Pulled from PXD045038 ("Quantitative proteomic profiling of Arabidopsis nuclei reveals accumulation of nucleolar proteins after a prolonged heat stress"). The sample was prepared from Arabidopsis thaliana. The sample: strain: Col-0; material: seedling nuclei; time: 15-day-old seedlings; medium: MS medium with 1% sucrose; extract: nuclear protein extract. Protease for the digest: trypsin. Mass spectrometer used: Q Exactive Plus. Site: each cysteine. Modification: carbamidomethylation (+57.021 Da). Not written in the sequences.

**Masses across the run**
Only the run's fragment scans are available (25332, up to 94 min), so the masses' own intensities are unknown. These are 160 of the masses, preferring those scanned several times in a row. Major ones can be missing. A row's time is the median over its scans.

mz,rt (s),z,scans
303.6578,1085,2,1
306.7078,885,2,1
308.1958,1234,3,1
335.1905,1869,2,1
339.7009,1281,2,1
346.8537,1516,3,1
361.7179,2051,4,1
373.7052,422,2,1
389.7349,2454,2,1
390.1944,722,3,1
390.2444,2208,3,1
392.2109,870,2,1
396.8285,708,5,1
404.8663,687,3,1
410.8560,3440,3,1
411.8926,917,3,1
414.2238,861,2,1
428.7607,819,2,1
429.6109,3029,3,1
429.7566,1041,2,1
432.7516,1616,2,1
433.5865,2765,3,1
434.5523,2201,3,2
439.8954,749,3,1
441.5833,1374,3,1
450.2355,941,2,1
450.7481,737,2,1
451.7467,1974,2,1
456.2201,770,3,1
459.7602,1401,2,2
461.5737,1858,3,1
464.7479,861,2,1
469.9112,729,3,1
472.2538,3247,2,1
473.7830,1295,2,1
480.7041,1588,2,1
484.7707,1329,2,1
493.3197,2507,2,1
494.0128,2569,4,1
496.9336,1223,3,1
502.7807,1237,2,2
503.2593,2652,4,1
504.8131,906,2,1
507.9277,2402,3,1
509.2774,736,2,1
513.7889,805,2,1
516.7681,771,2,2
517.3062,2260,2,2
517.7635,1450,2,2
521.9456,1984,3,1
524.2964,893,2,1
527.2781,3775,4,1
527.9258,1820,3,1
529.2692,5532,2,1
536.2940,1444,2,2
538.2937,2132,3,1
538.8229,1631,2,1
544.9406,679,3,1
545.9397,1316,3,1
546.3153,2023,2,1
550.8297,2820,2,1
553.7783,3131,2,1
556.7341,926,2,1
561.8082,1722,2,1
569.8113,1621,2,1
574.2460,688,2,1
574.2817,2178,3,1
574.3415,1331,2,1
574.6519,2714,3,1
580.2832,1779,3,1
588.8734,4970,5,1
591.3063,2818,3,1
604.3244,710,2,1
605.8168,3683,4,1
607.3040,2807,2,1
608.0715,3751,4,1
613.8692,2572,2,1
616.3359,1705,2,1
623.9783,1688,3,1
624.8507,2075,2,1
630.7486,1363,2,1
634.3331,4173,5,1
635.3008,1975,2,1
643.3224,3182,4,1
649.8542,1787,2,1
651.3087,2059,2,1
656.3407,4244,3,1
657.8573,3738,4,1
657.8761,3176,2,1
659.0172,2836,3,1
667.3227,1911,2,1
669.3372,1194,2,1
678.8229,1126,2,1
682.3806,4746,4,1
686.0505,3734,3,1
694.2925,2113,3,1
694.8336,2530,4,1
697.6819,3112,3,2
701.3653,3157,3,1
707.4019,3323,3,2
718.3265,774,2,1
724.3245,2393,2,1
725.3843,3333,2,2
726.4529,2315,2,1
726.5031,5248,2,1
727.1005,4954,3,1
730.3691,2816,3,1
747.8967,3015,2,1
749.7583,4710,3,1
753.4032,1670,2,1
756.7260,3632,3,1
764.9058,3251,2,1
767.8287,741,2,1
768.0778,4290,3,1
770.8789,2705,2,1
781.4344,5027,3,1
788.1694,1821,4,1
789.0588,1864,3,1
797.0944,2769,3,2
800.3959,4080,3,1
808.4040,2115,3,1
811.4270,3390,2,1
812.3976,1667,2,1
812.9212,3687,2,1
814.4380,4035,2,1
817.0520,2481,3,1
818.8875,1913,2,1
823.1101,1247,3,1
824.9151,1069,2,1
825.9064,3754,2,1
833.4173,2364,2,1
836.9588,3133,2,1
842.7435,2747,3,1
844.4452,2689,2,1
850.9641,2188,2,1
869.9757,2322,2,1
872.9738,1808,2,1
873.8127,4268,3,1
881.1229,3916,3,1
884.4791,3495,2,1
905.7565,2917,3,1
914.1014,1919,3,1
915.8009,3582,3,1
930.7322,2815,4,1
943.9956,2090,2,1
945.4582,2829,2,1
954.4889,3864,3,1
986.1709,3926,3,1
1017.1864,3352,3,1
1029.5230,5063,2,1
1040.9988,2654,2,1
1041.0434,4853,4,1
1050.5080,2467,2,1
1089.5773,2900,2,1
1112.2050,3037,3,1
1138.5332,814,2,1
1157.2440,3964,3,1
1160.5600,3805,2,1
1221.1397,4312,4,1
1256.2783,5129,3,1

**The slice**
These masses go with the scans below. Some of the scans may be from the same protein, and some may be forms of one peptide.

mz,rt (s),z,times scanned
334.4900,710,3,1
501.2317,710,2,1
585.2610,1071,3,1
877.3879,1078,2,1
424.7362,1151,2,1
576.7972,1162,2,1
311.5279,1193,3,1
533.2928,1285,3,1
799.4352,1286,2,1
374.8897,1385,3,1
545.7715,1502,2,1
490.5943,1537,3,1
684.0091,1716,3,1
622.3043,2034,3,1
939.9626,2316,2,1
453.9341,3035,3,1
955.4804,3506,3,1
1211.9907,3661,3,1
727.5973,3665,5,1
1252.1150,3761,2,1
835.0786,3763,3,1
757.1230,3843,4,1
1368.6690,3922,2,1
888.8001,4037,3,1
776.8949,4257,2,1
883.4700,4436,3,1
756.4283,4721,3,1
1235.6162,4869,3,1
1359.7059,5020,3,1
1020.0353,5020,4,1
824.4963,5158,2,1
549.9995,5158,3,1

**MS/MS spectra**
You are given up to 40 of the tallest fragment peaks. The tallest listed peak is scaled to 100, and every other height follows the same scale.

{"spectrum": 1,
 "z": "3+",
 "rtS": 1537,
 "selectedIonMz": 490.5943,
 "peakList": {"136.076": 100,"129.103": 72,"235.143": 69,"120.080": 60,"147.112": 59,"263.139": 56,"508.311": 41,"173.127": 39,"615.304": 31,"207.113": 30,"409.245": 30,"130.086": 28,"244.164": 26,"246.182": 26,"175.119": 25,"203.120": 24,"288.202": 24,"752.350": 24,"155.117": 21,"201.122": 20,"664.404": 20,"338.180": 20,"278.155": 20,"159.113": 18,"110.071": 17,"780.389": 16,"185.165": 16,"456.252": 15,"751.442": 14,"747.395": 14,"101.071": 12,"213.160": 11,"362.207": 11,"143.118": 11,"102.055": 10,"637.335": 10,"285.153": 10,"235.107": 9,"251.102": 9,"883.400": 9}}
Interpreted peaks: 101.071 -> immonium Q; 129.103 -> y1-H2O; 130.086 -> y1-NH3; 136.076 -> immonium Y; 147.112 -> y1; 235.143 -> a2; 246.182 -> y2; 263.139 -> b2; 285.153 -> int(VGQ); 362.207 -> b3; 409.245 -> y3; 508.311 -> y4; 664.404 -> y6; 751.442 -> y7
Match: VYVGQGDSGVVYVK
ID confidence: high
Other possibilities: none

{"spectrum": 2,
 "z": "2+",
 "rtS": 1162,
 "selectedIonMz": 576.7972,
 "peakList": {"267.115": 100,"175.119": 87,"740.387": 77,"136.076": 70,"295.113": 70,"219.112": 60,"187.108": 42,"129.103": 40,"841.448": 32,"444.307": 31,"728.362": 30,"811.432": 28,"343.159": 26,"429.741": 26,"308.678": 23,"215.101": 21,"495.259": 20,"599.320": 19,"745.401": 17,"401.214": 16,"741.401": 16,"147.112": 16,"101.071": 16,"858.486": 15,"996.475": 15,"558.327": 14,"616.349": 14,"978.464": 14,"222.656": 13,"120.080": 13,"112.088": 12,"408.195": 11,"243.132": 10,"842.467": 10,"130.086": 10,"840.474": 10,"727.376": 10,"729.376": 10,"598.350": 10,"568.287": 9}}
Interpreted peaks: 112.088 -> immonium R-NH3; 136.076 -> immonium Y; 175.119 -> y1; 243.132 -> int(IE); 267.115 -> a2; 295.113 -> b2; 308.678 -> y5++; 408.195 -> b3; 429.741 -> y7++; 444.307 -> y3; 495.259 -> y8++; 568.287 -> parent-NH3++; 598.350 -> y5-H2O; 599.320 -> y5-NH3; 616.349 -> y5; 727.376 -> y6-H2O; 728.362 -> y6-NH3; 745.401 -> y6; 840.474 -> y7-H2O; 841.448 -> y7-NH3; 858.486 -> y7; 978.464 -> b8
Match: YMIEGDLRR
ID confidence: high
Other possibilities: none

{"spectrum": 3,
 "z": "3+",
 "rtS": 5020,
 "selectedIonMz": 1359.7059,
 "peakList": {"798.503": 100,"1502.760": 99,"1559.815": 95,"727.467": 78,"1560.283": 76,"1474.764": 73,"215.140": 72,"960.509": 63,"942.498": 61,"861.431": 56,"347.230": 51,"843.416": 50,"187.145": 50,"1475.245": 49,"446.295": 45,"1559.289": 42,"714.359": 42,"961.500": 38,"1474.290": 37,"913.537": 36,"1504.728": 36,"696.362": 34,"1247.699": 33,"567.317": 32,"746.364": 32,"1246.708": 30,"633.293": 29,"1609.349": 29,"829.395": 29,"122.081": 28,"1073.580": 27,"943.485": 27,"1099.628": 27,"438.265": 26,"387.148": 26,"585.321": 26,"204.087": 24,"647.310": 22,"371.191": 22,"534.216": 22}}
Interpreted peaks: 187.145 -> a2; 215.140 -> b2; 347.230 -> y3; 371.191 -> int(LGAE); 387.148 -> int(GAEE); 438.265 -> b5-H2O; 446.295 -> y4; 567.317 -> b6-H2O; 585.321 -> b6; 696.362 -> b7-H2O; 714.359 -> b7; 727.467 -> y7; 798.503 -> y8; 843.416 -> b8-H2O; 861.431 -> b8; 913.537 -> y9; 942.498 -> b9-H2O; 960.509 -> b9; 1073.580 -> b10; 1099.628 -> y11; 1246.708 -> y12; 1502.760 -> y28++; 1559.289 -> y29++
Match: TLLGAEEFVLGPDEYVTAVSGYYDKIFSVDAPAIVSLK
ID confidence: fairly high
Other possibilities: none

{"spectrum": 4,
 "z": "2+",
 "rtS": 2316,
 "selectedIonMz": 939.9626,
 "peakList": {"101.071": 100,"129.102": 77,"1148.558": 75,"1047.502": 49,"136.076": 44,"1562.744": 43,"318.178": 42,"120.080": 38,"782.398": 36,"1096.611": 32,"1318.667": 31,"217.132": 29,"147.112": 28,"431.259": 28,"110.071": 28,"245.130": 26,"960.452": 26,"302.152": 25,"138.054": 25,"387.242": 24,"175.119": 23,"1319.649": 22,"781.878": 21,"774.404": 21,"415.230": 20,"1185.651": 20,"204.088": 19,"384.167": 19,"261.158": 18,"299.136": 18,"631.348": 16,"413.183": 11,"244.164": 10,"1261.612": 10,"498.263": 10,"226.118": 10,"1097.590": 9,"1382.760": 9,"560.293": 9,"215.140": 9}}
Interpreted peaks: 101.071 -> immonium Q; 120.080 -> immonium F; 129.102 -> y1-H2O; 147.112 -> y1; 215.140 -> int(LT); 217.132 -> int(PF-CO); 226.118 -> int(QP); 245.130 -> int(PF); 261.158 -> y3; 299.136 -> b3-H2O; 302.152 -> int(PFG); 318.178 -> y4; 415.230 -> int(PFGL); 431.259 -> y5; 560.293 -> y6; 631.348 -> y7; 774.404 -> y8; 781.878 -> y16++; 960.452 -> y10; 1047.502 -> y11; 1148.558 -> y12; 1261.612 -> y13; 1318.667 -> y14; 1562.744 -> y16
Match: TSQPFGLTSGEE[Methyl]AELGGGK
ID confidence: fairly high
Other possibilities: TSQPFGLTSGE[Methyl]EAELGGGK - very low

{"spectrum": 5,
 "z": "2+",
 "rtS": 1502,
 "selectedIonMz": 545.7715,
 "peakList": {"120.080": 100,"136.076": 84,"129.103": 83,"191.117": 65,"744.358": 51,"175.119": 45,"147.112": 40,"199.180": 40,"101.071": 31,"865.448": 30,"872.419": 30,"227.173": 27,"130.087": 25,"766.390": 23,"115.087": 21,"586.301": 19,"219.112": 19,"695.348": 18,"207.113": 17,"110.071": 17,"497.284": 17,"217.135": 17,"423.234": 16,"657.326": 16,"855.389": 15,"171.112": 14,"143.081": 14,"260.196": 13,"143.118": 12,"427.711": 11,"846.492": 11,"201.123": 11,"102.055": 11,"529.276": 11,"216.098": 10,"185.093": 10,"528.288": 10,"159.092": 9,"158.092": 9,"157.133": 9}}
Interpreted peaks: 101.071 -> immonium Q; 120.080 -> immonium F; 136.076 -> immonium Y; 158.092 -> y1-NH3; 175.119 -> y1; 191.117 -> a2; 216.098 -> int(QS); 219.112 -> b2; 423.234 -> y3; 427.711 -> y7-H2O++; 586.301 -> y4; 657.326 -> y5; 744.358 -> y6; 855.389 -> y7-NH3; 872.419 -> y7
Match: AFQSAYFTR
ID confidence: high
Other possibilities: none

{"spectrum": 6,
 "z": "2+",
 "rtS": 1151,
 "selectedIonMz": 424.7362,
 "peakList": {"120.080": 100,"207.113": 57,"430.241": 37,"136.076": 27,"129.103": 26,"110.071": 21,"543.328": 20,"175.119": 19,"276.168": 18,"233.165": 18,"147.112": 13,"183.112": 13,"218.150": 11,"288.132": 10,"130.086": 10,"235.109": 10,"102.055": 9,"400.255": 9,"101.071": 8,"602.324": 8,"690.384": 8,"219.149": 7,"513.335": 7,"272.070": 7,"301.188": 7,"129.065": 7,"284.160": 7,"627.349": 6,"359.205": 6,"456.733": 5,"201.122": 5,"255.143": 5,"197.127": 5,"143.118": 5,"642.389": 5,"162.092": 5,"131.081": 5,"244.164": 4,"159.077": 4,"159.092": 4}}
Interpreted peaks: 120.080 -> immonium F; 131.081 -> a2; 159.077 -> b2; 175.119 -> y1; 207.113 -> y4-NH3++; 235.109 -> int(SF); 255.143 -> y2-NH3; 288.132 -> b3-H2O; 359.205 -> y3; 430.241 -> y4; 543.328 -> y5
Match: ASFIASPR
ID confidence: high
Other possibilities: none

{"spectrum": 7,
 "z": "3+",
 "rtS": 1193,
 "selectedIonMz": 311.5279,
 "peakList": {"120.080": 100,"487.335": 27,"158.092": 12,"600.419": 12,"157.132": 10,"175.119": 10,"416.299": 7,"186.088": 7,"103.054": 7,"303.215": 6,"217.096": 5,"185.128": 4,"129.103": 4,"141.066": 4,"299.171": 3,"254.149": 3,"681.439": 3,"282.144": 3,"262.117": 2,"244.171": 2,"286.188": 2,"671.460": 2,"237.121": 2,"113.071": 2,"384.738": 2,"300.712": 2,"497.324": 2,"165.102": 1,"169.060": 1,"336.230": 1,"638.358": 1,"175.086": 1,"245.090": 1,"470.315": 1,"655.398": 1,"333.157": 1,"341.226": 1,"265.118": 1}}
Interpreted peaks: 120.080 -> immonium F; 157.132 -> int(AL-CO); 158.092 -> y1-NH3; 175.119 -> y1; 185.128 -> int(AL); 186.088 -> int(NA); 244.171 -> y4++; 245.090 -> b2-NH3; 262.117 -> b2; 286.188 -> y2-NH3; 299.171 -> int(NAL); 300.712 -> y5++; 303.215 -> y2; 333.157 -> b3; 336.230 -> y6++; 384.738 -> y7-NH3++; 416.299 -> y3; 470.315 -> y4-NH3; 487.335 -> y4; 600.419 -> y5; 671.460 -> y6
Match: FNALAIKR
ID confidence: high
Other possibilities: none

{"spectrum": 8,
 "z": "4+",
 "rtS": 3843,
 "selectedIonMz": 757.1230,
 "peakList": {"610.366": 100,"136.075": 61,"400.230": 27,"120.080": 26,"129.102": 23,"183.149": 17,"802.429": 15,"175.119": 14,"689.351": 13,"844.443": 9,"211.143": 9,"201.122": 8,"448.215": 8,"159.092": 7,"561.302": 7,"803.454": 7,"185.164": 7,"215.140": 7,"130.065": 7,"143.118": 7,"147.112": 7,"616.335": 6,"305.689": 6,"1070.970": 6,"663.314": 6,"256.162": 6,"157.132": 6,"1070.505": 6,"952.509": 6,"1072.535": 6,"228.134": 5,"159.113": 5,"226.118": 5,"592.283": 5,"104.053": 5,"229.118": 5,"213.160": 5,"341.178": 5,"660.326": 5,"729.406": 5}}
Interpreted peaks: none
Match: not identified

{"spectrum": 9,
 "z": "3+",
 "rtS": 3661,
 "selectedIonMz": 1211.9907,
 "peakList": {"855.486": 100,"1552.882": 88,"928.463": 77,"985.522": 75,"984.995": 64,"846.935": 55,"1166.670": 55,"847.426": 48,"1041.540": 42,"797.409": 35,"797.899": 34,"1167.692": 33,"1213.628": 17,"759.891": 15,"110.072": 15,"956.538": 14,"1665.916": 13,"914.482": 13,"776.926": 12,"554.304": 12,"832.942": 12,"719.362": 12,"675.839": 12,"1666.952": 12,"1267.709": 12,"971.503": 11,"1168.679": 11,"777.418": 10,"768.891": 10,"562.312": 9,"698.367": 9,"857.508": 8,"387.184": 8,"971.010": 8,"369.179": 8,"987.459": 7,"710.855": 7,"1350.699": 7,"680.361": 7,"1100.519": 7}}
Interpreted peaks: 110.072 -> immonium H; 387.184 -> int(PSTT); 554.304 -> b5; 562.312 -> y6; 675.839 -> b13++; 680.361 -> b7-H2O; 698.367 -> b7; 719.362 -> b14++; 759.891 -> b15-H2O++; 768.891 -> b15++; 776.926 -> y16++; 797.409 -> b16++; 846.935 -> b17++; 855.486 -> y9; 928.463 -> b18++; 956.538 -> y10; 984.995 -> b19++; 987.459 -> b10; 1041.540 -> b20++; 1100.519 -> b11; 1166.670 -> y12; 1213.628 -> b12; 1267.709 -> y13; 1350.699 -> b13; 1552.882 -> y16; 1665.916 -> y17
Match: IVGFHGSSSDLIHSVGVYIIPSTTPLTPPVSGGLTK
ID confidence: high
Other possibilities: none

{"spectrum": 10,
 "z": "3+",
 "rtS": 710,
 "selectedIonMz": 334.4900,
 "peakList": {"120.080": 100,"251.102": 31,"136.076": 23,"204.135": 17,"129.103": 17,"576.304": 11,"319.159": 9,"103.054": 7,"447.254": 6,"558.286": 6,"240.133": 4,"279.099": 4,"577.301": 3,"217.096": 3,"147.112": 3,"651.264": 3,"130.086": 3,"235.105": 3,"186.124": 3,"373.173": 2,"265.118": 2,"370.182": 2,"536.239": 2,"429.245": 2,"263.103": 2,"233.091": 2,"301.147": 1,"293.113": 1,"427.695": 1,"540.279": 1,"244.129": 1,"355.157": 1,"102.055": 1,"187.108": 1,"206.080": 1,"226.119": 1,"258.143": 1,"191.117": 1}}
Interpreted peaks: 102.055 -> immonium E; 120.080 -> immonium F; 129.103 -> y1-H2O; 130.086 -> y1-NH3; 136.076 -> immonium Y; 147.112 -> y1; 186.124 -> y2-H2O; 187.108 -> y2-NH3; 204.135 -> y2; 235.105 -> a2; 240.133 -> int(EK-H2O); 244.129 -> int(KD); 258.143 -> int(EK); 263.103 -> b2; 265.118 -> int(YE-CO); 293.113 -> int(YE); 301.147 -> y3-H2O; 319.159 -> y3; 355.157 -> int(EKD-H2O); 370.182 -> y6++; 373.173 -> int(EKD); 427.695 -> y7++; 429.245 -> y4-H2O; 447.254 -> y4; 558.286 -> y5-H2O; 576.304 -> y5
Match: FDYEKDGK
ID confidence: high
Other possibilities: none

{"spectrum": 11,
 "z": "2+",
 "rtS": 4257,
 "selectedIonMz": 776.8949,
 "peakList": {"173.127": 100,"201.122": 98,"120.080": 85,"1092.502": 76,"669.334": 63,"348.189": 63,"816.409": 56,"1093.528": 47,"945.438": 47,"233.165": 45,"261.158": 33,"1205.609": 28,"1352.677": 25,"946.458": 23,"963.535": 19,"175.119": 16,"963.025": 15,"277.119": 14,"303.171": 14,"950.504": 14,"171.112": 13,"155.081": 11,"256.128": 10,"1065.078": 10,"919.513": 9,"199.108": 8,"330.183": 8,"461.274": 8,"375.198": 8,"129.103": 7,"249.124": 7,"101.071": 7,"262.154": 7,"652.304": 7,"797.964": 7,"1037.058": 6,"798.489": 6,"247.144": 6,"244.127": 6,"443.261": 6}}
Interpreted peaks: 120.080 -> immonium F; 173.127 -> a2; 175.119 -> y1; 201.122 -> b2; 233.165 -> int(FL-CO); 247.144 -> int(VF); 249.124 -> int(FE-CO); 261.158 -> int(FL); 262.154 -> y2; 277.119 -> int(FE); 330.183 -> b3-H2O; 348.189 -> b3; 443.261 -> b4-H2O; 461.274 -> b4; 652.304 -> y5-NH3; 669.334 -> y5; 816.409 -> y6; 945.438 -> y7; 1092.502 -> y8; 1205.609 -> y9; 1352.677 -> y10
Match: TVFLFEFPFYSR
ID confidence: high
Other possibilities: none

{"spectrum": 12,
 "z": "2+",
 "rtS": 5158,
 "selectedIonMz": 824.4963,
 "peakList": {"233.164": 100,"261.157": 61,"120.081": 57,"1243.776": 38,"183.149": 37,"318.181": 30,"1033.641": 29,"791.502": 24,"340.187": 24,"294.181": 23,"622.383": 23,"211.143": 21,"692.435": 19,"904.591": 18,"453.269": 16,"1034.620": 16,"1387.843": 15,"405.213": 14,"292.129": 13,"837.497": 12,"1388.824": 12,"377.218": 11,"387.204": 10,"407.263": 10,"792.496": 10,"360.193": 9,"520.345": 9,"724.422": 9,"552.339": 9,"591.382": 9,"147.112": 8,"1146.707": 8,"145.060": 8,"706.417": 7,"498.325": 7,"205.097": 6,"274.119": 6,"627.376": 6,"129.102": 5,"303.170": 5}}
Interpreted peaks: 120.081 -> immonium F; 129.102 -> y1-H2O; 145.060 -> int(GS); 147.112 -> y1; 183.149 -> int(PI-CO); 205.097 -> int(FG); 211.143 -> int(PI); 233.164 -> a2; 261.157 -> b2; 274.119 -> int(FGS-H2O); 292.129 -> int(FGS); 294.181 -> y2; 318.181 -> b3; 340.187 -> int(PIE); 377.218 -> a4; 387.204 -> b4-H2O; 405.213 -> b4; 407.263 -> y3; 453.269 -> int(PIEI); 520.345 -> y4; 552.339 -> int(PIEIV); 591.382 -> y5; 622.383 -> y11++; 692.435 -> y6; 791.502 -> y7; 904.591 -> y8; 1033.641 -> y9; 1146.707 -> y10; 1243.776 -> y11; 1387.843 -> y13
Match: LFGSPIEIVTALIFK
ID confidence: high
Other possibilities: none

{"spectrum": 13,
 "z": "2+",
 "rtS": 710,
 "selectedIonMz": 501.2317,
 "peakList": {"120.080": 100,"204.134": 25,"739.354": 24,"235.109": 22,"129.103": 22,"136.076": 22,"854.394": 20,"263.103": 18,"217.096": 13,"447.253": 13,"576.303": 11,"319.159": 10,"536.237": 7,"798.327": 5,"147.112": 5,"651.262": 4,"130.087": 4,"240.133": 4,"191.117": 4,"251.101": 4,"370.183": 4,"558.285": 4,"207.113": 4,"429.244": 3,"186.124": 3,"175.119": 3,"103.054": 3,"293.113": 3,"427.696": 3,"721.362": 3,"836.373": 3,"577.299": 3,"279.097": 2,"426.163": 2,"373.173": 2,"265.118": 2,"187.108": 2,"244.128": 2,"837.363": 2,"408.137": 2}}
Same neutral mass as scan 10, at another charge and at about the same time. Recurring here: that scan's b2, y1, y2, y3, y4, y5, y6++ and y7++.
Interpreted peaks: 120.080 -> immonium F; 129.103 -> y1-H2O; 130.087 -> y1-NH3; 136.076 -> immonium Y; 147.112 -> y1; 186.124 -> y2-H2O; 187.108 -> y2-NH3; 204.134 -> y2; 235.109 -> a2; 244.128 -> int(KD); 251.101 -> int(DY-CO); 263.103 -> b2; 265.118 -> int(YE-CO); 279.097 -> int(DY); 293.113 -> int(YE); 319.159 -> y3; 370.183 -> y6++; 373.173 -> int(EKD); 408.137 -> int(DYE); 426.163 -> b3; 427.696 -> y7++; 429.244 -> y4-H2O; 447.253 -> y4; 536.237 -> int(DYEK); 558.285 -> y5-H2O; 576.303 -> y5; 739.354 -> y6; 798.327 -> b6; 836.373 -> y7-H2O; 837.363 -> y7-NH3; 854.394 -> y7
Match: FDYEKDGK
ID confidence: high
Other possibilities: none

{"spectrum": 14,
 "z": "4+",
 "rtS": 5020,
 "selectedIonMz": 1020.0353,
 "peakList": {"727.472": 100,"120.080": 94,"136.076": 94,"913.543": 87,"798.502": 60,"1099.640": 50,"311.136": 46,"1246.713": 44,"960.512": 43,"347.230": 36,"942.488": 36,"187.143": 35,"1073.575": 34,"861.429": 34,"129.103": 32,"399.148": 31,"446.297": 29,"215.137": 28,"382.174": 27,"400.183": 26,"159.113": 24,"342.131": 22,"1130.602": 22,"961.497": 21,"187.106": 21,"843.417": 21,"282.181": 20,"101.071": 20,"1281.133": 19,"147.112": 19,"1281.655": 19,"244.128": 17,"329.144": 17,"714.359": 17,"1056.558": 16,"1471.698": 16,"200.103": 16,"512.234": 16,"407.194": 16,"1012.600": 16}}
The same neutral mass as scan 3, at another charge and at about the same time. The peaks in common include scan 3's b10, y3, y4, y7, y8, y9, y11 and y12.
Interpreted peaks: 120.080 -> immonium F; 129.103 -> y1-H2O; 136.076 -> immonium Y; 147.112 -> y1; 159.113 -> int(VS-CO); 187.106 -> int(VS); 187.143 -> a2; 215.137 -> b2; 244.128 -> int(DK); 282.181 -> int(PAI); 342.131 -> int(PDE); 347.230 -> y3; 399.148 -> int(GPDE); 407.194 -> int(YDK); 446.297 -> y4; 714.359 -> b7; 727.472 -> y7; 798.502 -> y8; 843.417 -> b8-H2O; 861.429 -> b8; 913.543 -> y9; 942.488 -> b9-H2O; 960.512 -> b9; 1012.600 -> y10; 1073.575 -> b10; 1099.640 -> y11; 1130.602 -> b11; 1246.713 -> y12
Match: TLLGAEEFVLGPDEYVTAVSGYYDKIFSVDAPAIVSLK
ID confidence: fairly high
Other possibilities: none

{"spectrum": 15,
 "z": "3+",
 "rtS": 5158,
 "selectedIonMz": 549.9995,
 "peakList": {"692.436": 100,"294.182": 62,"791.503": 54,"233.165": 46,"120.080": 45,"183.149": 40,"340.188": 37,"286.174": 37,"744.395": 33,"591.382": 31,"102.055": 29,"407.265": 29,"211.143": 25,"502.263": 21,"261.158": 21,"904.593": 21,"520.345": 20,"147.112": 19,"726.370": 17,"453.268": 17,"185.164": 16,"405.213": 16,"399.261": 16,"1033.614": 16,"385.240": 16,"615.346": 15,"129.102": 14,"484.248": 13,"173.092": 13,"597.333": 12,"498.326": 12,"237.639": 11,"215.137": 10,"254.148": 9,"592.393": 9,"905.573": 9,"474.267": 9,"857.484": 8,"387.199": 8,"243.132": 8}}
The same neutral mass as scan 12, at another charge and at about the same time. The peaks in common include scan 12's y1, y2, y3, y4, y5, y6, y7 and y8.
Interpreted peaks: 102.055 -> immonium E; 120.080 -> immonium F; 129.102 -> y1-H2O; 147.112 -> y1; 173.092 -> int(TA); 183.149 -> int(PI-CO); 211.143 -> int(PI); 215.137 -> int(IE-CO); 233.165 -> a2; 243.132 -> int(IE); 261.158 -> b2; 286.174 -> int(TAL); 294.182 -> y2; 340.188 -> int(PIE); 387.199 -> b4-H2O; 399.261 -> int(TALI); 405.213 -> b4; 407.265 -> y3; 453.268 -> int(PIEI); 474.267 -> a5; 484.248 -> b5-H2O; 502.263 -> b5; 520.345 -> y4; 591.382 -> y5; 597.333 -> b6-H2O; 615.346 -> b6; 692.436 -> y6; 726.370 -> b7-H2O; 744.395 -> b7; 791.503 -> y7; 857.484 -> b8; 904.593 -> y8; 1033.614 -> y9
Match: LFGSPIEIVTALIFK
ID confidence: high
Other possibilities: none

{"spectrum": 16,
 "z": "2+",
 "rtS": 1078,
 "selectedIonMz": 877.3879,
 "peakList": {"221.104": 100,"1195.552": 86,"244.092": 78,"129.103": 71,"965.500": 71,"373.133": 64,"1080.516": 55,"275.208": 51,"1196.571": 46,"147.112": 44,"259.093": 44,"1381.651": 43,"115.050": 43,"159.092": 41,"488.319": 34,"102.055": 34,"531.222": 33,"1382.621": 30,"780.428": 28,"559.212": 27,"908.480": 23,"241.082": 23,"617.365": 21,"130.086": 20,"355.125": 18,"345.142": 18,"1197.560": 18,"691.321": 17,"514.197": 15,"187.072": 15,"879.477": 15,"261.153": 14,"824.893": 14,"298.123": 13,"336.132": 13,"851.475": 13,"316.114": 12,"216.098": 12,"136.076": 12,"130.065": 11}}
Interpreted peaks: 102.055 -> immonium E; 115.050 -> b2; 129.103 -> y1-H2O; 130.086 -> y1-NH3; 136.076 -> immonium Y; 147.112 -> y1; 159.092 -> immonium W; 187.072 -> int(GE); 216.098 -> a3; 241.082 -> int(EE-H2O); 244.092 -> b3; 259.093 -> int(EE); 275.208 -> y2; 316.114 -> int(GEE); 345.142 -> a4; 355.125 -> b4-H2O; 373.133 -> b4; 488.319 -> y4; 531.222 -> a5; 559.212 -> b5; 617.365 -> y5; 691.321 -> y12++; 780.428 -> y6; 851.475 -> y7; 908.480 -> y8; 965.500 -> y9; 1080.516 -> y10; 1195.552 -> y11; 1381.651 -> y12
Match: GGEEWDDGGAYENVKK
ID confidence: high
Other possibilities: none

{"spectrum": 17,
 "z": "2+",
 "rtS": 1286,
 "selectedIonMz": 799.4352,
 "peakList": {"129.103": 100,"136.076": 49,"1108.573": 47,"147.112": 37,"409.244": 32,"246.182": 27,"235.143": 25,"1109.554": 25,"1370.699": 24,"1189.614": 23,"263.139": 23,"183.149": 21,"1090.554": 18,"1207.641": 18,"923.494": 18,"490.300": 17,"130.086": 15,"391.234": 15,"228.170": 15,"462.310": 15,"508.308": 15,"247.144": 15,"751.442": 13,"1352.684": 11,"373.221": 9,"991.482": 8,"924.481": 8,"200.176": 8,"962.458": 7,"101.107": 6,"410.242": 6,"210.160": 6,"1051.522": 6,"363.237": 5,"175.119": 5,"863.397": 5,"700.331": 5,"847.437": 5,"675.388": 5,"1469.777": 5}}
Against scan 1, the neutral mass is about 128.09 Da heavier. The peaks in common include that scan's y1, y2, y3, y4 and y7. Shifted by that mass: that scan's b2 to 391.234 (b3 here), b3 to 490.300 (b4 here).
Interpreted peaks: 101.107 -> a1; 129.103 -> y1-H2O; 130.086 -> y1-NH3; 136.076 -> immonium Y; 147.112 -> y1; 200.176 -> a2; 210.160 -> b2-H2O; 228.170 -> b2; 235.143 -> int(VY-CO); 246.182 -> y2; 263.139 -> int(VY); 363.237 -> a3; 373.221 -> b3-H2O; 391.234 -> b3; 409.244 -> y3; 462.310 -> a4; 490.300 -> b4; 508.308 -> y4; 675.388 -> b6; 751.442 -> y7; 847.437 -> b8; 923.494 -> y9; 991.482 -> b10; 1051.522 -> y10; 1090.554 -> b11; 1108.573 -> y11; 1189.614 -> b12; 1207.641 -> y12; 1352.684 -> b13; 1370.699 -> y13; 1469.777 -> y14
Match: KVYVGQGDSGVVYVK
ID confidence: high
Other possibilities: none

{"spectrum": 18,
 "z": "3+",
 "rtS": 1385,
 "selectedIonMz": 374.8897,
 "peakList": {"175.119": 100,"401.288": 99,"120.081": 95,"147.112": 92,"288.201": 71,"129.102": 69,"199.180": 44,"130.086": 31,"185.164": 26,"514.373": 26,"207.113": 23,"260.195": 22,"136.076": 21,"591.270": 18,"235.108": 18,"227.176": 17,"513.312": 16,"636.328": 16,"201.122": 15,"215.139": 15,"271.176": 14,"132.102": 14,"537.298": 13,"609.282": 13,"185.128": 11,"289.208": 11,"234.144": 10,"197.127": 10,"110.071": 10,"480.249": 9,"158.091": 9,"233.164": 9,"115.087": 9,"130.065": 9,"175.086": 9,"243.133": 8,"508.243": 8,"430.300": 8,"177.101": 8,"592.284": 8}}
Interpreted peaks: 136.076 -> immonium Y; 158.091 -> y1-NH3; 175.119 -> y1; 271.176 -> y2-NH3; 288.201 -> y2; 401.288 -> y3; 480.249 -> a4; 508.243 -> b4; 514.373 -> y4; 591.270 -> b5-H2O; 609.282 -> b5
Match: KYSETLILR
ID confidence: high
Other possibilities: none

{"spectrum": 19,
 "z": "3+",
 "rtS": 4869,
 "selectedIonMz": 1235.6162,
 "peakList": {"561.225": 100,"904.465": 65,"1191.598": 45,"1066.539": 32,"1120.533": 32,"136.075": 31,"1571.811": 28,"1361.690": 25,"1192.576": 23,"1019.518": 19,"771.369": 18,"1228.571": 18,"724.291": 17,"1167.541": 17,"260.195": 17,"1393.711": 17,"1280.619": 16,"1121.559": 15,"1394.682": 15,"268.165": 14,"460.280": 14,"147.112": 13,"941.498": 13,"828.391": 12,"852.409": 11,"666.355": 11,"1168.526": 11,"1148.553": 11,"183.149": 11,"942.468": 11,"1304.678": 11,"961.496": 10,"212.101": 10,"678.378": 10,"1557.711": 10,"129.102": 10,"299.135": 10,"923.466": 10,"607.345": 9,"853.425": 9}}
Interpreted peaks: none
Match: not identified

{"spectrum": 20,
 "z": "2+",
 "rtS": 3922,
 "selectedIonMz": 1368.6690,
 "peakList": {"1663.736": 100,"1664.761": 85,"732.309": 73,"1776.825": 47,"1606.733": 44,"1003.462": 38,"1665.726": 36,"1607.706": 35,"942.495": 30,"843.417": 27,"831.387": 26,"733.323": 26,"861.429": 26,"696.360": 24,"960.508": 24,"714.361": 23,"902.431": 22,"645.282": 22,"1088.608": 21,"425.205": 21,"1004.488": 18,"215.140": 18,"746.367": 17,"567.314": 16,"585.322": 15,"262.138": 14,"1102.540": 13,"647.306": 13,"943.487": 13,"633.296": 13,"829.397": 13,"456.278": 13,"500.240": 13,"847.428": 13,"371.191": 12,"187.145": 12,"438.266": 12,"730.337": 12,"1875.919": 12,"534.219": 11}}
Compared with scan 3, the neutral mass is about 1340.77 Da lighter. Recurring here: scan 3's b2, b6, b7, b8 and b9.
Interpreted peaks: 187.145 -> a2; 215.140 -> b2; 262.138 -> y2; 371.191 -> int(LGAE); 425.205 -> y3; 438.266 -> b5-H2O; 456.278 -> b5; 567.314 -> b6-H2O; 585.322 -> b6; 645.282 -> y5; 696.360 -> b7-H2O; 714.361 -> b7; 732.309 -> y6; 831.387 -> y7; 843.417 -> b8-H2O; 861.429 -> b8; 902.431 -> y8; 942.495 -> b9-H2O; 960.508 -> b9; 1003.462 -> y9; 1102.540 -> y10; 1606.733 -> y14; 1663.736 -> y15; 1776.825 -> y16; 1875.919 -> y17
Match: TLLGAEEFVLGPDEYVTAVSGYYDK
ID confidence: high
Other possibilities: none

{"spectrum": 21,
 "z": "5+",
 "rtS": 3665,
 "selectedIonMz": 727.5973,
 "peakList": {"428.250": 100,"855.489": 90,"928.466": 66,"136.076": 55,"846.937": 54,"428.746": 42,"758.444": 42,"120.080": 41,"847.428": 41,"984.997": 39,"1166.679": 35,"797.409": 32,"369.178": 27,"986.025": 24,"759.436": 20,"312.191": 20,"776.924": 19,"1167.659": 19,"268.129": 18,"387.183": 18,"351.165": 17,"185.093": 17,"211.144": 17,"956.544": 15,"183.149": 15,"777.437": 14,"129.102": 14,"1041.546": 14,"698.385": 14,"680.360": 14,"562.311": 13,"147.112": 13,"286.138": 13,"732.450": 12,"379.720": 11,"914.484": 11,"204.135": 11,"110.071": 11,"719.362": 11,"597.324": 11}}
The same neutral mass as scan 9, in a different charge state and at about the same time. The peaks in common include that scan's b18++, b19++, b20++, y6, y9, y10, y12 and y16++.
Interpreted peaks: 110.071 -> immonium H; 120.080 -> immonium F; 129.102 -> y1-H2O; 136.076 -> immonium Y; 147.112 -> y1; 183.149 -> int(IP-CO); 185.093 -> int(PS); 211.144 -> int(IP); 268.129 -> int(PST-H2O); 286.138 -> int(PST); 312.191 -> int(TPL); 379.720 -> y8++; 387.183 -> int(PSTT); 428.250 -> y9++; 562.311 -> y6; 597.324 -> int(PSTTPL); 680.360 -> b7-H2O; 719.362 -> b14++; 758.444 -> y8; 776.924 -> y16++; 797.409 -> b16++; 846.937 -> b17++; 855.489 -> y9; 928.466 -> b18++; 956.544 -> y10; 984.997 -> b19++; 1041.546 -> b20++; 1166.679 -> y12
Match: IVGFHGSSSDLIHSVGVYIIPSTTPLTPPVSGGLTK
ID confidence: fairly high
Other possibilities: none

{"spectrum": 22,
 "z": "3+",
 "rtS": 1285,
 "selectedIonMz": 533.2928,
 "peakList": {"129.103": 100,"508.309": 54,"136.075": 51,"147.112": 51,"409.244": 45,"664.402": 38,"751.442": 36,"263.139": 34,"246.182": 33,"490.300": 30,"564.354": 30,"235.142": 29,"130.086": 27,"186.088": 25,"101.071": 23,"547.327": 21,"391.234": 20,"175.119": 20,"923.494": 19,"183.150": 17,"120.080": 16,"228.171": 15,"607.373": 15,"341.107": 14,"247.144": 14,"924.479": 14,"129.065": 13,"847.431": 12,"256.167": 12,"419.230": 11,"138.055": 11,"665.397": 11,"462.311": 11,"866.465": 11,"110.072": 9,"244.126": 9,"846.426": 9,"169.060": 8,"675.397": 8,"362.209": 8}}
The same neutral mass as scan 17, in a different charge state and at about the same time. Recurring here: scan 17's b4, b8, y1, y2, y3, y4, y7 and y9.
Interpreted peaks: 101.071 -> immonium Q; 129.103 -> y1-H2O; 130.086 -> y1-NH3; 136.075 -> immonium Y; 147.112 -> y1; 186.088 -> int(GQ); 228.171 -> b2; 235.142 -> int(VY-CO); 246.182 -> y2; 256.167 -> int(GVV); 263.139 -> int(VY); 362.209 -> int(VYV); 391.234 -> b3; 409.244 -> y3; 419.230 -> int(VYVG); 462.311 -> a4; 490.300 -> b4; 508.309 -> y4; 547.327 -> b5; 607.373 -> y5; 664.402 -> y6; 751.442 -> y7; 847.431 -> b8; 866.465 -> y8; 923.494 -> y9
Match: KVYVGQGDSGVVYVK
ID confidence: high
Other possibilities: none

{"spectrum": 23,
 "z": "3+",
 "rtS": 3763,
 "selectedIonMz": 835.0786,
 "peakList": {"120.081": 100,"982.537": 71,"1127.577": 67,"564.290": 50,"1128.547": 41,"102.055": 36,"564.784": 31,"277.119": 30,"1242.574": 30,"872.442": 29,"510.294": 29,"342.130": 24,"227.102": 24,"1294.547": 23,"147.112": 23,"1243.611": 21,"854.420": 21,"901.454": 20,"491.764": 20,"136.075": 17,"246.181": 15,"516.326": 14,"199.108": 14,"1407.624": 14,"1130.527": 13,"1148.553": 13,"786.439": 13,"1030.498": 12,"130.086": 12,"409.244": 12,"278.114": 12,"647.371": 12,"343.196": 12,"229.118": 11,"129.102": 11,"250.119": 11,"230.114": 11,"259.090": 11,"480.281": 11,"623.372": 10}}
Interpreted peaks: 102.055 -> immonium E; 120.081 -> immonium F; 129.102 -> y1-H2O; 130.086 -> y1-NH3; 136.075 -> immonium Y; 147.112 -> y1; 199.108 -> int(PE-CO); 227.102 -> int(PE); 229.118 -> int(ID); 230.114 -> b2; 246.181 -> y2; 277.119 -> int(EF); 342.130 -> int(DPE); 343.196 -> b3; 409.244 -> y3; 510.294 -> y4; 564.290 -> y9++; 623.372 -> y5; 786.439 -> y6; 854.420 -> b8-H2O; 872.442 -> b8; 901.454 -> y7; 1030.498 -> y8; 1127.577 -> y9; 1128.547 -> y19-H2O++; 1130.527 -> b10-H2O; 1148.553 -> b10; 1242.574 -> y10; 1243.611 -> b11-H2O
Match: QTLLGTEEFEIDPEDYITYVK
ID confidence: high
Other possibilities: none

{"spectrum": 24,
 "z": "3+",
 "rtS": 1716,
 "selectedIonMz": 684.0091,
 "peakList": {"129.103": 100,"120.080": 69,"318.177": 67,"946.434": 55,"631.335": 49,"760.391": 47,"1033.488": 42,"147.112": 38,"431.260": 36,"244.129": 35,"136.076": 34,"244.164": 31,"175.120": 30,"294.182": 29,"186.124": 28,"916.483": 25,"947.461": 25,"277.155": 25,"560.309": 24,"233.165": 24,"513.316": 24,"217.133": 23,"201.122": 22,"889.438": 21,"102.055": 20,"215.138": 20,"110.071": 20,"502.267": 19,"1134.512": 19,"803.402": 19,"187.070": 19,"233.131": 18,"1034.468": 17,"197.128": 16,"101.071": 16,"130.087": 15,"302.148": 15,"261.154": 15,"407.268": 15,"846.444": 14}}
Relative to scan 4, the neutral mass is about 171.09 Da heavier. Shared peaks include scan 4's y1, y3, y4, y5 and y7.
Interpreted peaks: 101.071 -> immonium Q; 102.055 -> immonium E; 120.080 -> immonium F; 129.103 -> y1-H2O; 130.087 -> y1-NH3; 147.112 -> y1; 186.124 -> b2; 187.070 -> int(GE); 197.128 -> int(LT-H2O); 215.138 -> int(LT); 244.129 -> y3-NH3; 261.154 -> y3; 302.148 -> int(PFG); 318.177 -> y4; 431.260 -> y5; 502.267 -> b5; 560.309 -> y6; 631.335 -> y7; 760.391 -> y8; 803.402 -> b8; 889.438 -> y9; 916.483 -> b9; 946.434 -> y10; 1033.488 -> y11; 1134.512 -> y12
Match: GKTSQPFGLTSGEEAELGGGK
ID confidence: high
Other possibilities: none

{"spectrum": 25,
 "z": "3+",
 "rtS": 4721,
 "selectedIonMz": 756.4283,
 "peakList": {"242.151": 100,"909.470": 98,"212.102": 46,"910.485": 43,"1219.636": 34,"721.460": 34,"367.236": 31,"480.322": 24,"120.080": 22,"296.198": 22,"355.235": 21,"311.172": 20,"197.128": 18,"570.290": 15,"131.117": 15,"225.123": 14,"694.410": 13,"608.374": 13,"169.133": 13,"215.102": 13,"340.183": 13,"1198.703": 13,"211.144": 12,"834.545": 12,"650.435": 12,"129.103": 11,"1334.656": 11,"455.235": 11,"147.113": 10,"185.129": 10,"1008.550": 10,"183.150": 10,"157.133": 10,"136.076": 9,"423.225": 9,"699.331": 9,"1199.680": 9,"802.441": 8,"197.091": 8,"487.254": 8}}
Interpreted peaks: 120.080 -> immonium F; 129.103 -> y1-H2O; 147.113 -> y1; 157.133 -> int(AI-CO); 169.133 -> int(PV-CO); 183.150 -> int(IP-CO); 185.129 -> int(AI); 197.128 -> int(PV); 211.144 -> int(IP); 212.102 -> int(PN); 215.102 -> int(VD); 225.123 -> b2-NH3; 242.151 -> b2; 296.198 -> int(PVV); 311.172 -> int(PNV); 355.235 -> b3; 367.236 -> int(PVVA); 423.225 -> y3; 455.235 -> y7++; 487.254 -> int(PLEF); 570.290 -> y4; 650.435 -> b6; 699.331 -> y5; 721.460 -> b7; 834.545 -> b8; 909.470 -> y7; 1008.550 -> y8; 1219.636 -> y10; 1334.656 -> y11
Match: LQIPVVAIVDPNVPLEFFEK
ID confidence: high
Other possibilities: none

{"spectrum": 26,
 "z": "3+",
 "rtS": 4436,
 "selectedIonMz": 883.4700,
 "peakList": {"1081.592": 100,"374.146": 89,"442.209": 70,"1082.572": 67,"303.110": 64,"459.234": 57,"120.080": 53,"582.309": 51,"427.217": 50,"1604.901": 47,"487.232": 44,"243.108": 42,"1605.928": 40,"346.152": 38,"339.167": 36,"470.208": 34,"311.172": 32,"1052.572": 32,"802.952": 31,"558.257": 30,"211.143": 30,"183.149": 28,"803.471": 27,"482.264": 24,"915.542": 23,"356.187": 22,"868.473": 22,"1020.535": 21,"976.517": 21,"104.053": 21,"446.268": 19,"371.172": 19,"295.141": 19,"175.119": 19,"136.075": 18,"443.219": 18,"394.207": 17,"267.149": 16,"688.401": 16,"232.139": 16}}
Interpreted peaks: 104.053 -> immonium M; 175.119 -> y1; 183.149 -> int(LP-CO); 211.143 -> int(LP); 232.139 -> y2; 243.108 -> int(GNA); 303.110 -> b3; 346.152 -> a4; 374.146 -> b4; 427.217 -> int(PLTD); 446.268 -> y4; 459.234 -> a5; 470.208 -> b5-NH3; 487.232 -> b5; 558.257 -> int(PLTDM); 688.401 -> y6; 802.952 -> y15++; 868.473 -> y16++; 915.542 -> y8; 976.517 -> y18++; 1052.572 -> y9; 1081.592 -> y20++; 1604.901 -> y15
Match: MGNALPLTDMPLGTAIHNIEITLGR
ID confidence: high
Other possibilities: none

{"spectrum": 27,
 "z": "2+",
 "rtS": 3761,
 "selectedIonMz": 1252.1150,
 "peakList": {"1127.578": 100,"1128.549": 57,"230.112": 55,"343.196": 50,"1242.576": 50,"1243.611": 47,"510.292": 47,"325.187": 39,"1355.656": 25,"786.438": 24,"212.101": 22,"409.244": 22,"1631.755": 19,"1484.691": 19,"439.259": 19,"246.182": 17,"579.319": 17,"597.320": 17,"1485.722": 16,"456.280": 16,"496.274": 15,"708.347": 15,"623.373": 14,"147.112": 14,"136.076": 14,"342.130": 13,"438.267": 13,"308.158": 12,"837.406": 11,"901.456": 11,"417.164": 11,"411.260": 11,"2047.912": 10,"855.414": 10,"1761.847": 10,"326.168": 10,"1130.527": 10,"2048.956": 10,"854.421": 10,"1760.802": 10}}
Same neutral mass as scan 23, in a different charge state and at about the same time. Recurring here: that scan's y2, y3, y4, y5, y6, y7, y9 and y10.
Interpreted peaks: 136.076 -> immonium Y; 147.112 -> y1; 212.101 -> b2-H2O; 230.112 -> b2; 246.182 -> y2; 325.187 -> b3-H2O; 326.168 -> b3-NH3; 342.130 -> int(DPE); 343.196 -> b3; 409.244 -> y3; 438.267 -> b4-H2O; 439.259 -> b4-NH3; 456.280 -> b4; 496.274 -> b5-NH3; 510.292 -> y4; 597.320 -> b6-NH3; 623.373 -> y5; 786.438 -> y6; 854.421 -> b8-H2O; 855.414 -> b8-NH3; 901.456 -> y7; 1127.578 -> y9; 1128.549 -> y19-H2O++; 1130.527 -> b10-H2O; 1242.576 -> y10; 1243.611 -> parent-NH3++; 1355.656 -> y11; 1484.691 -> y12; 1631.755 -> y13; 1760.802 -> y14; 2047.912 -> y17
Match: QTLLGTEEFEIDPEDYITYVK
ID confidence: high
Other possibilities: none

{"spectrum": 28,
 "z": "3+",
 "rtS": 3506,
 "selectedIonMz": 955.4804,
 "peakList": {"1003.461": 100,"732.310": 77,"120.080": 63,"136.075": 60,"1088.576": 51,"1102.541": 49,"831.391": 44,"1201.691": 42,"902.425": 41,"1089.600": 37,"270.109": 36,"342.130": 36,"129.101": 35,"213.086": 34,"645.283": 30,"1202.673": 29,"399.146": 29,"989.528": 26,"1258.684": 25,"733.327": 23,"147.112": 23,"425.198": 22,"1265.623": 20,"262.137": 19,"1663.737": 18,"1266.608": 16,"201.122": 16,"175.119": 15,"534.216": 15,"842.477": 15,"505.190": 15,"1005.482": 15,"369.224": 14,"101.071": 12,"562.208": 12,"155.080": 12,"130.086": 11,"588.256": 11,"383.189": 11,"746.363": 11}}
Against scan 20, this peptide measures about 128.10 Da heavier. The peaks in common include scan 20's y3, y5, y6, y7, y8, y9, y10 and y15. Moved by the same mass: scan 20's b8 to 989.528 (b9 here).
Interpreted peaks: 120.080 -> immonium F; 129.101 -> y1-H2O; 130.086 -> y1-NH3; 136.075 -> immonium Y; 147.112 -> y1; 155.080 -> int(GP); 201.122 -> int(VT); 213.086 -> int(PD); 262.137 -> y2; 270.109 -> int(GPD); 383.189 -> int(LGPD); 399.146 -> int(GPDE); 425.198 -> y3; 505.190 -> int(PDEY); 588.256 -> y4; 645.283 -> y5; 732.310 -> y6; 831.391 -> y7; 842.477 -> b8; 902.425 -> y8; 989.528 -> b9; 1003.461 -> y9; 1088.576 -> b10; 1102.541 -> y10; 1201.691 -> b11; 1258.684 -> b12; 1265.623 -> y11; 1663.737 -> y15
Match: KTLLGAEEFVLGPDEYVTAVSGYYDK
ID confidence: high
Other possibilities: none

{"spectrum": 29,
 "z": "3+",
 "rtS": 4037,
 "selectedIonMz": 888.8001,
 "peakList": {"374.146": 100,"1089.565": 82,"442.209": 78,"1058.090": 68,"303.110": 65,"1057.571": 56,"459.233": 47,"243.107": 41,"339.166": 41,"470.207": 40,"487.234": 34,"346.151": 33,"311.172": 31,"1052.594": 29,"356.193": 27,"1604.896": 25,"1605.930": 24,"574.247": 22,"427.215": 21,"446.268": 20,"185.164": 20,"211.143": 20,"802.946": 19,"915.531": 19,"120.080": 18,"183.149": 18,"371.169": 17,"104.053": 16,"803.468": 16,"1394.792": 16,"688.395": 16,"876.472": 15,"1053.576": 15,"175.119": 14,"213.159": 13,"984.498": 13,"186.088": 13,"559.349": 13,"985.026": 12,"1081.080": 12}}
Relative to scan 26, this peptide measures about 15.99 Da heavier. The peaks in common include that scan's b5, y1, y4, y6, y8, y9, y15 and y15++. Shifted by that mass, divided by the ion's charge: scan 26's y16++ to 876.472, y18++ to 984.498, y20++ to 1089.565.
Interpreted peaks: 104.053 -> immonium M; 175.119 -> y1; 183.149 -> int(LP-CO); 186.088 -> int(NA); 211.143 -> int(LP); 243.107 -> int(GNA); 303.110 -> b3; 346.151 -> a4; 356.193 -> int(GNAL); 374.146 -> b4; 427.215 -> int(PLTD); 446.268 -> y4; 459.233 -> a5; 470.207 -> b5-NH3; 487.234 -> b5; 559.349 -> y5; 574.247 -> int(PLTDM[Oxidation]); 688.395 -> y6; 802.946 -> y15++; 876.472 -> y16++; 915.531 -> y8; 984.498 -> y18++; 1052.594 -> y9; 1057.571 -> y20-CH4SO++; 1081.080 -> y20-NH3++; 1089.565 -> y20++; 1394.792 -> y13; 1604.896 -> y15
Match: MGNALPLTDM[Oxidation]PLGTAIHNIEITLGR
ID confidence: high
Other possibilities: none

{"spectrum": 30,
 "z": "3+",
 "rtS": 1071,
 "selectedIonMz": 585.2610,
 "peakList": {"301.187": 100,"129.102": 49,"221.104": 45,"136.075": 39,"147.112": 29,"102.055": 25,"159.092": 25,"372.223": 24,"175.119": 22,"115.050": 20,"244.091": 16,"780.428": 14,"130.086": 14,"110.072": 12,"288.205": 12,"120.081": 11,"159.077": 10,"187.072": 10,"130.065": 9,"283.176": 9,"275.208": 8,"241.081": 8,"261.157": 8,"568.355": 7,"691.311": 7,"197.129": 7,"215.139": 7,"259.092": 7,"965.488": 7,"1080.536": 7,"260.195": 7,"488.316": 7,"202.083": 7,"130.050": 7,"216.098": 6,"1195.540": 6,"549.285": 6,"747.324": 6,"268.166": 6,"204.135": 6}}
Same neutral mass as scan 16, at another charge and at about the same time. Shared peaks include that scan's y1, y2, y4, y6, y9, y10, y11 and y12++.
Interpreted peaks: 102.055 -> immonium E; 115.050 -> b2; 129.102 -> y1-H2O; 130.086 -> y1-NH3; 136.075 -> immonium Y; 147.112 -> y1; 159.092 -> immonium W; 216.098 -> a3; 244.091 -> b3; 275.208 -> y2; 488.316 -> y4; 691.311 -> y12++; 747.324 -> y13-NH3++; 780.428 -> y6; 965.488 -> y9; 1080.536 -> y10; 1195.540 -> y11
Match: GGEEWDDGGAYENVKK
ID confidence: high
Other possibilities: none

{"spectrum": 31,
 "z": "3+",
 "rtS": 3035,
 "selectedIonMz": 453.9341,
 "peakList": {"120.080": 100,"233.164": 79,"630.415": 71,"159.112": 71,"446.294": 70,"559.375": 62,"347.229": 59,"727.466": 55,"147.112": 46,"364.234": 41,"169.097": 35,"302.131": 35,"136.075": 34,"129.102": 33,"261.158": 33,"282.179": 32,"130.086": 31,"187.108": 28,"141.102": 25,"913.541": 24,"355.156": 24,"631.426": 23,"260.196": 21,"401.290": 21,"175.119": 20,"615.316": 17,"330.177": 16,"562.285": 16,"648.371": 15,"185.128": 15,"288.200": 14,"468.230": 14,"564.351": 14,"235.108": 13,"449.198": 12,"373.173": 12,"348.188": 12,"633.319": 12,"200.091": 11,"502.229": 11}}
Compared with scan 3, this peptide measures about 2717.32 Da lighter. Shared peaks include that scan's y3, y4, y7 and y9.
Interpreted peaks: 120.080 -> immonium F; 129.102 -> y1-H2O; 130.086 -> y1-NH3; 141.102 -> int(AP-CO); 147.112 -> y1; 159.112 -> int(SV-CO); 169.097 -> int(AP); 185.128 -> int(AI); 187.108 -> int(SV); 233.164 -> a2; 235.108 -> int(FS); 260.196 -> y2; 261.158 -> b2; 282.179 -> int(PAI); 302.131 -> int(SVD); 330.177 -> b3-H2O; 347.229 -> y3; 348.188 -> b3; 355.156 -> int(DAPA); 364.234 -> y7++; 446.294 -> y4; 449.198 -> int(FSVD); 559.375 -> y5; 562.285 -> b5; 615.316 -> b6-H2O; 630.415 -> y6; 633.319 -> b6; 727.466 -> y7; 913.541 -> y9
Match: IFSVDAPAIVSLK
ID confidence: high
Other possibilities: none

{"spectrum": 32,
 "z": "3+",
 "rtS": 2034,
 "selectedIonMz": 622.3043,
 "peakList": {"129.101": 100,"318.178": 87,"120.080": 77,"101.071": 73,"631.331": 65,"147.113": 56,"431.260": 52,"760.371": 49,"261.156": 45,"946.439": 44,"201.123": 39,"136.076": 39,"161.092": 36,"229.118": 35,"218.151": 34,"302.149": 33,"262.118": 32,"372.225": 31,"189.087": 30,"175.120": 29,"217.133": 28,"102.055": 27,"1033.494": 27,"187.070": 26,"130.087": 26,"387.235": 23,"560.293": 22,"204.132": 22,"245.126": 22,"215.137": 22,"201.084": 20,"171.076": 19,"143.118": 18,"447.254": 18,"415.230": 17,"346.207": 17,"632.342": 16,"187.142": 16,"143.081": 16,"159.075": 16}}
Against scan 4, the neutral mass is about 14.02 Da lighter. Recurring here: that scan's y1, y3, y4, y5 and y6. Moved by the same mass: that scan's y8 to 760.371, y10 to 946.439, y11 to 1033.494.
Interpreted peaks: 101.071 -> immonium Q; 102.055 -> immonium E; 120.080 -> immonium F; 129.101 -> y1-H2O; 130.087 -> y1-NH3; 147.113 -> y1; 159.075 -> int(GE-CO); 161.092 -> a2; 171.076 -> b2-H2O; 187.070 -> int(GE); 187.142 -> int(LT-CO); 189.087 -> b2; 201.084 -> int(EA); 204.132 -> y2; 215.137 -> int(LT); 217.133 -> int(PF-CO); 245.126 -> int(PF); 261.156 -> y3; 302.149 -> int(PFG); 318.178 -> y4; 415.230 -> int(PFGL); 431.260 -> y5; 560.293 -> y6; 631.331 -> y7; 760.371 -> y8; 946.439 -> y10; 1033.494 -> y11
Match: TSQPFGLTSGEEAELGGGK
ID confidence: high
Other possibilities: none

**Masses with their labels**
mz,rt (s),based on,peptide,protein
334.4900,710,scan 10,FDYEKDGK,JAL35 (or a close relative)
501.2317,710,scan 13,FDYEKDGK,JAL35 (or a close relative)
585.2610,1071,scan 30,GGEEWDDGGAYENVKK,JAL35
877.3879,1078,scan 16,GGEEWDDGGAYENVKK,JAL35
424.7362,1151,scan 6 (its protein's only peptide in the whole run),ASFIASPR,ZFN1 (rests on one peptide)
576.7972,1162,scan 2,YMIEGDLRR,RPS13
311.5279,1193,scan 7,FNALAIKR,RPS13
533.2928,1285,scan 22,KVYVGQGDSGVVYVK,JAL35
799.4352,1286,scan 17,KVYVGQGDSGVVYVK,JAL35
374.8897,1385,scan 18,KYSETLILR,rpl2-A
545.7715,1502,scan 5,AFQSAYFTR,PIP2-5
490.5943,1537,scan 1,VYVGQGDSGVVYVK,JAL35
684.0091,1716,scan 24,GKTSQPFGLTSGEEAELGGGK,JAL35
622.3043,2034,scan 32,TSQPFGLTSGEEAELGGGK,JAL35
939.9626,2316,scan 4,TSQPFGLTSGEE[Methyl]AELGGGK (site uncertain),JAL35
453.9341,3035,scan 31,IFSVDAPAIVSLK,JAL35
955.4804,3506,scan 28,KTLLGAEEFVLGPDEYVTAVSGYYDK,JAL35
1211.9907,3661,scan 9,IVGFHGSSSDLIHSVGVYIIPSTTPLTPPVSGGLTK,JAL35
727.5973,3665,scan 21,IVGFHGSSSDLIHSVGVYIIPSTTPLTPPVSGGLTK,JAL35
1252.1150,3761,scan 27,QTLLGTEEFEIDPEDYITYVK,JAL35
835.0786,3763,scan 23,QTLLGTEEFEIDPEDYITYVK,JAL35
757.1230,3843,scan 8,unknown,-
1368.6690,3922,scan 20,TLLGAEEFVLGPDEYVTAVSGYYDK,JAL35
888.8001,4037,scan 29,MGNALPLTDM[Oxidation]PLGTAIHNIEITLGR,rpl2-A
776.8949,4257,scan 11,TVFLFEFPFYSR,peptidylprolyl isomerase (A0A7G2E4T5)
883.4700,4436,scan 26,MGNALPLTDMPLGTAIHNIEITLGR,rpl2-A
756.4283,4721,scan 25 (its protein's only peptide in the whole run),LQIPVVAIVDPNVPLEFFEK,RPS2 (rests on one peptide)
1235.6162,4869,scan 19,unknown,-
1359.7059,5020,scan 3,TLLGAEEFVLGPDEYVTAVSGYYDKIFSVDAPAIVSLK,JAL35
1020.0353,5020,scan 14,TLLGAEEFVLGPDEYVTAVSGYYDKIFSVDAPAIVSLK,JAL35
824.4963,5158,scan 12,LFGSPIEIVTALIFK,JAL35
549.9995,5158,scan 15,LFGSPIEIVTALIFK,JAL35

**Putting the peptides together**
- Scans 1, 3, 4, 9, 10, 12, 13, 14, 15, 16, 17, 20, 21, 22, 23, 24, 27, 28, 30, 31 and 32: 13 peptides of Jacalin-related lectin 35 (JAL35, O04309). These scans cover residues 12-49, 84-98, 102-158, 212-232 and 362-400 of its 451 residues. 1 of the peptides could also come from a close relative.
- Scans 2 and 7: 2 peptides of Small ribosomal subunit protein uS13c (RPS13, P42732). These scans cover residues 108-124 of its 169 residues.
- Scans 18, 26 and 29: 2 peptides of Large ribosomal subunit protein uL2cz/uL2cy (rpl2-A, P56791). These scans cover residues 124-148 and 262-270 of its 274 residues.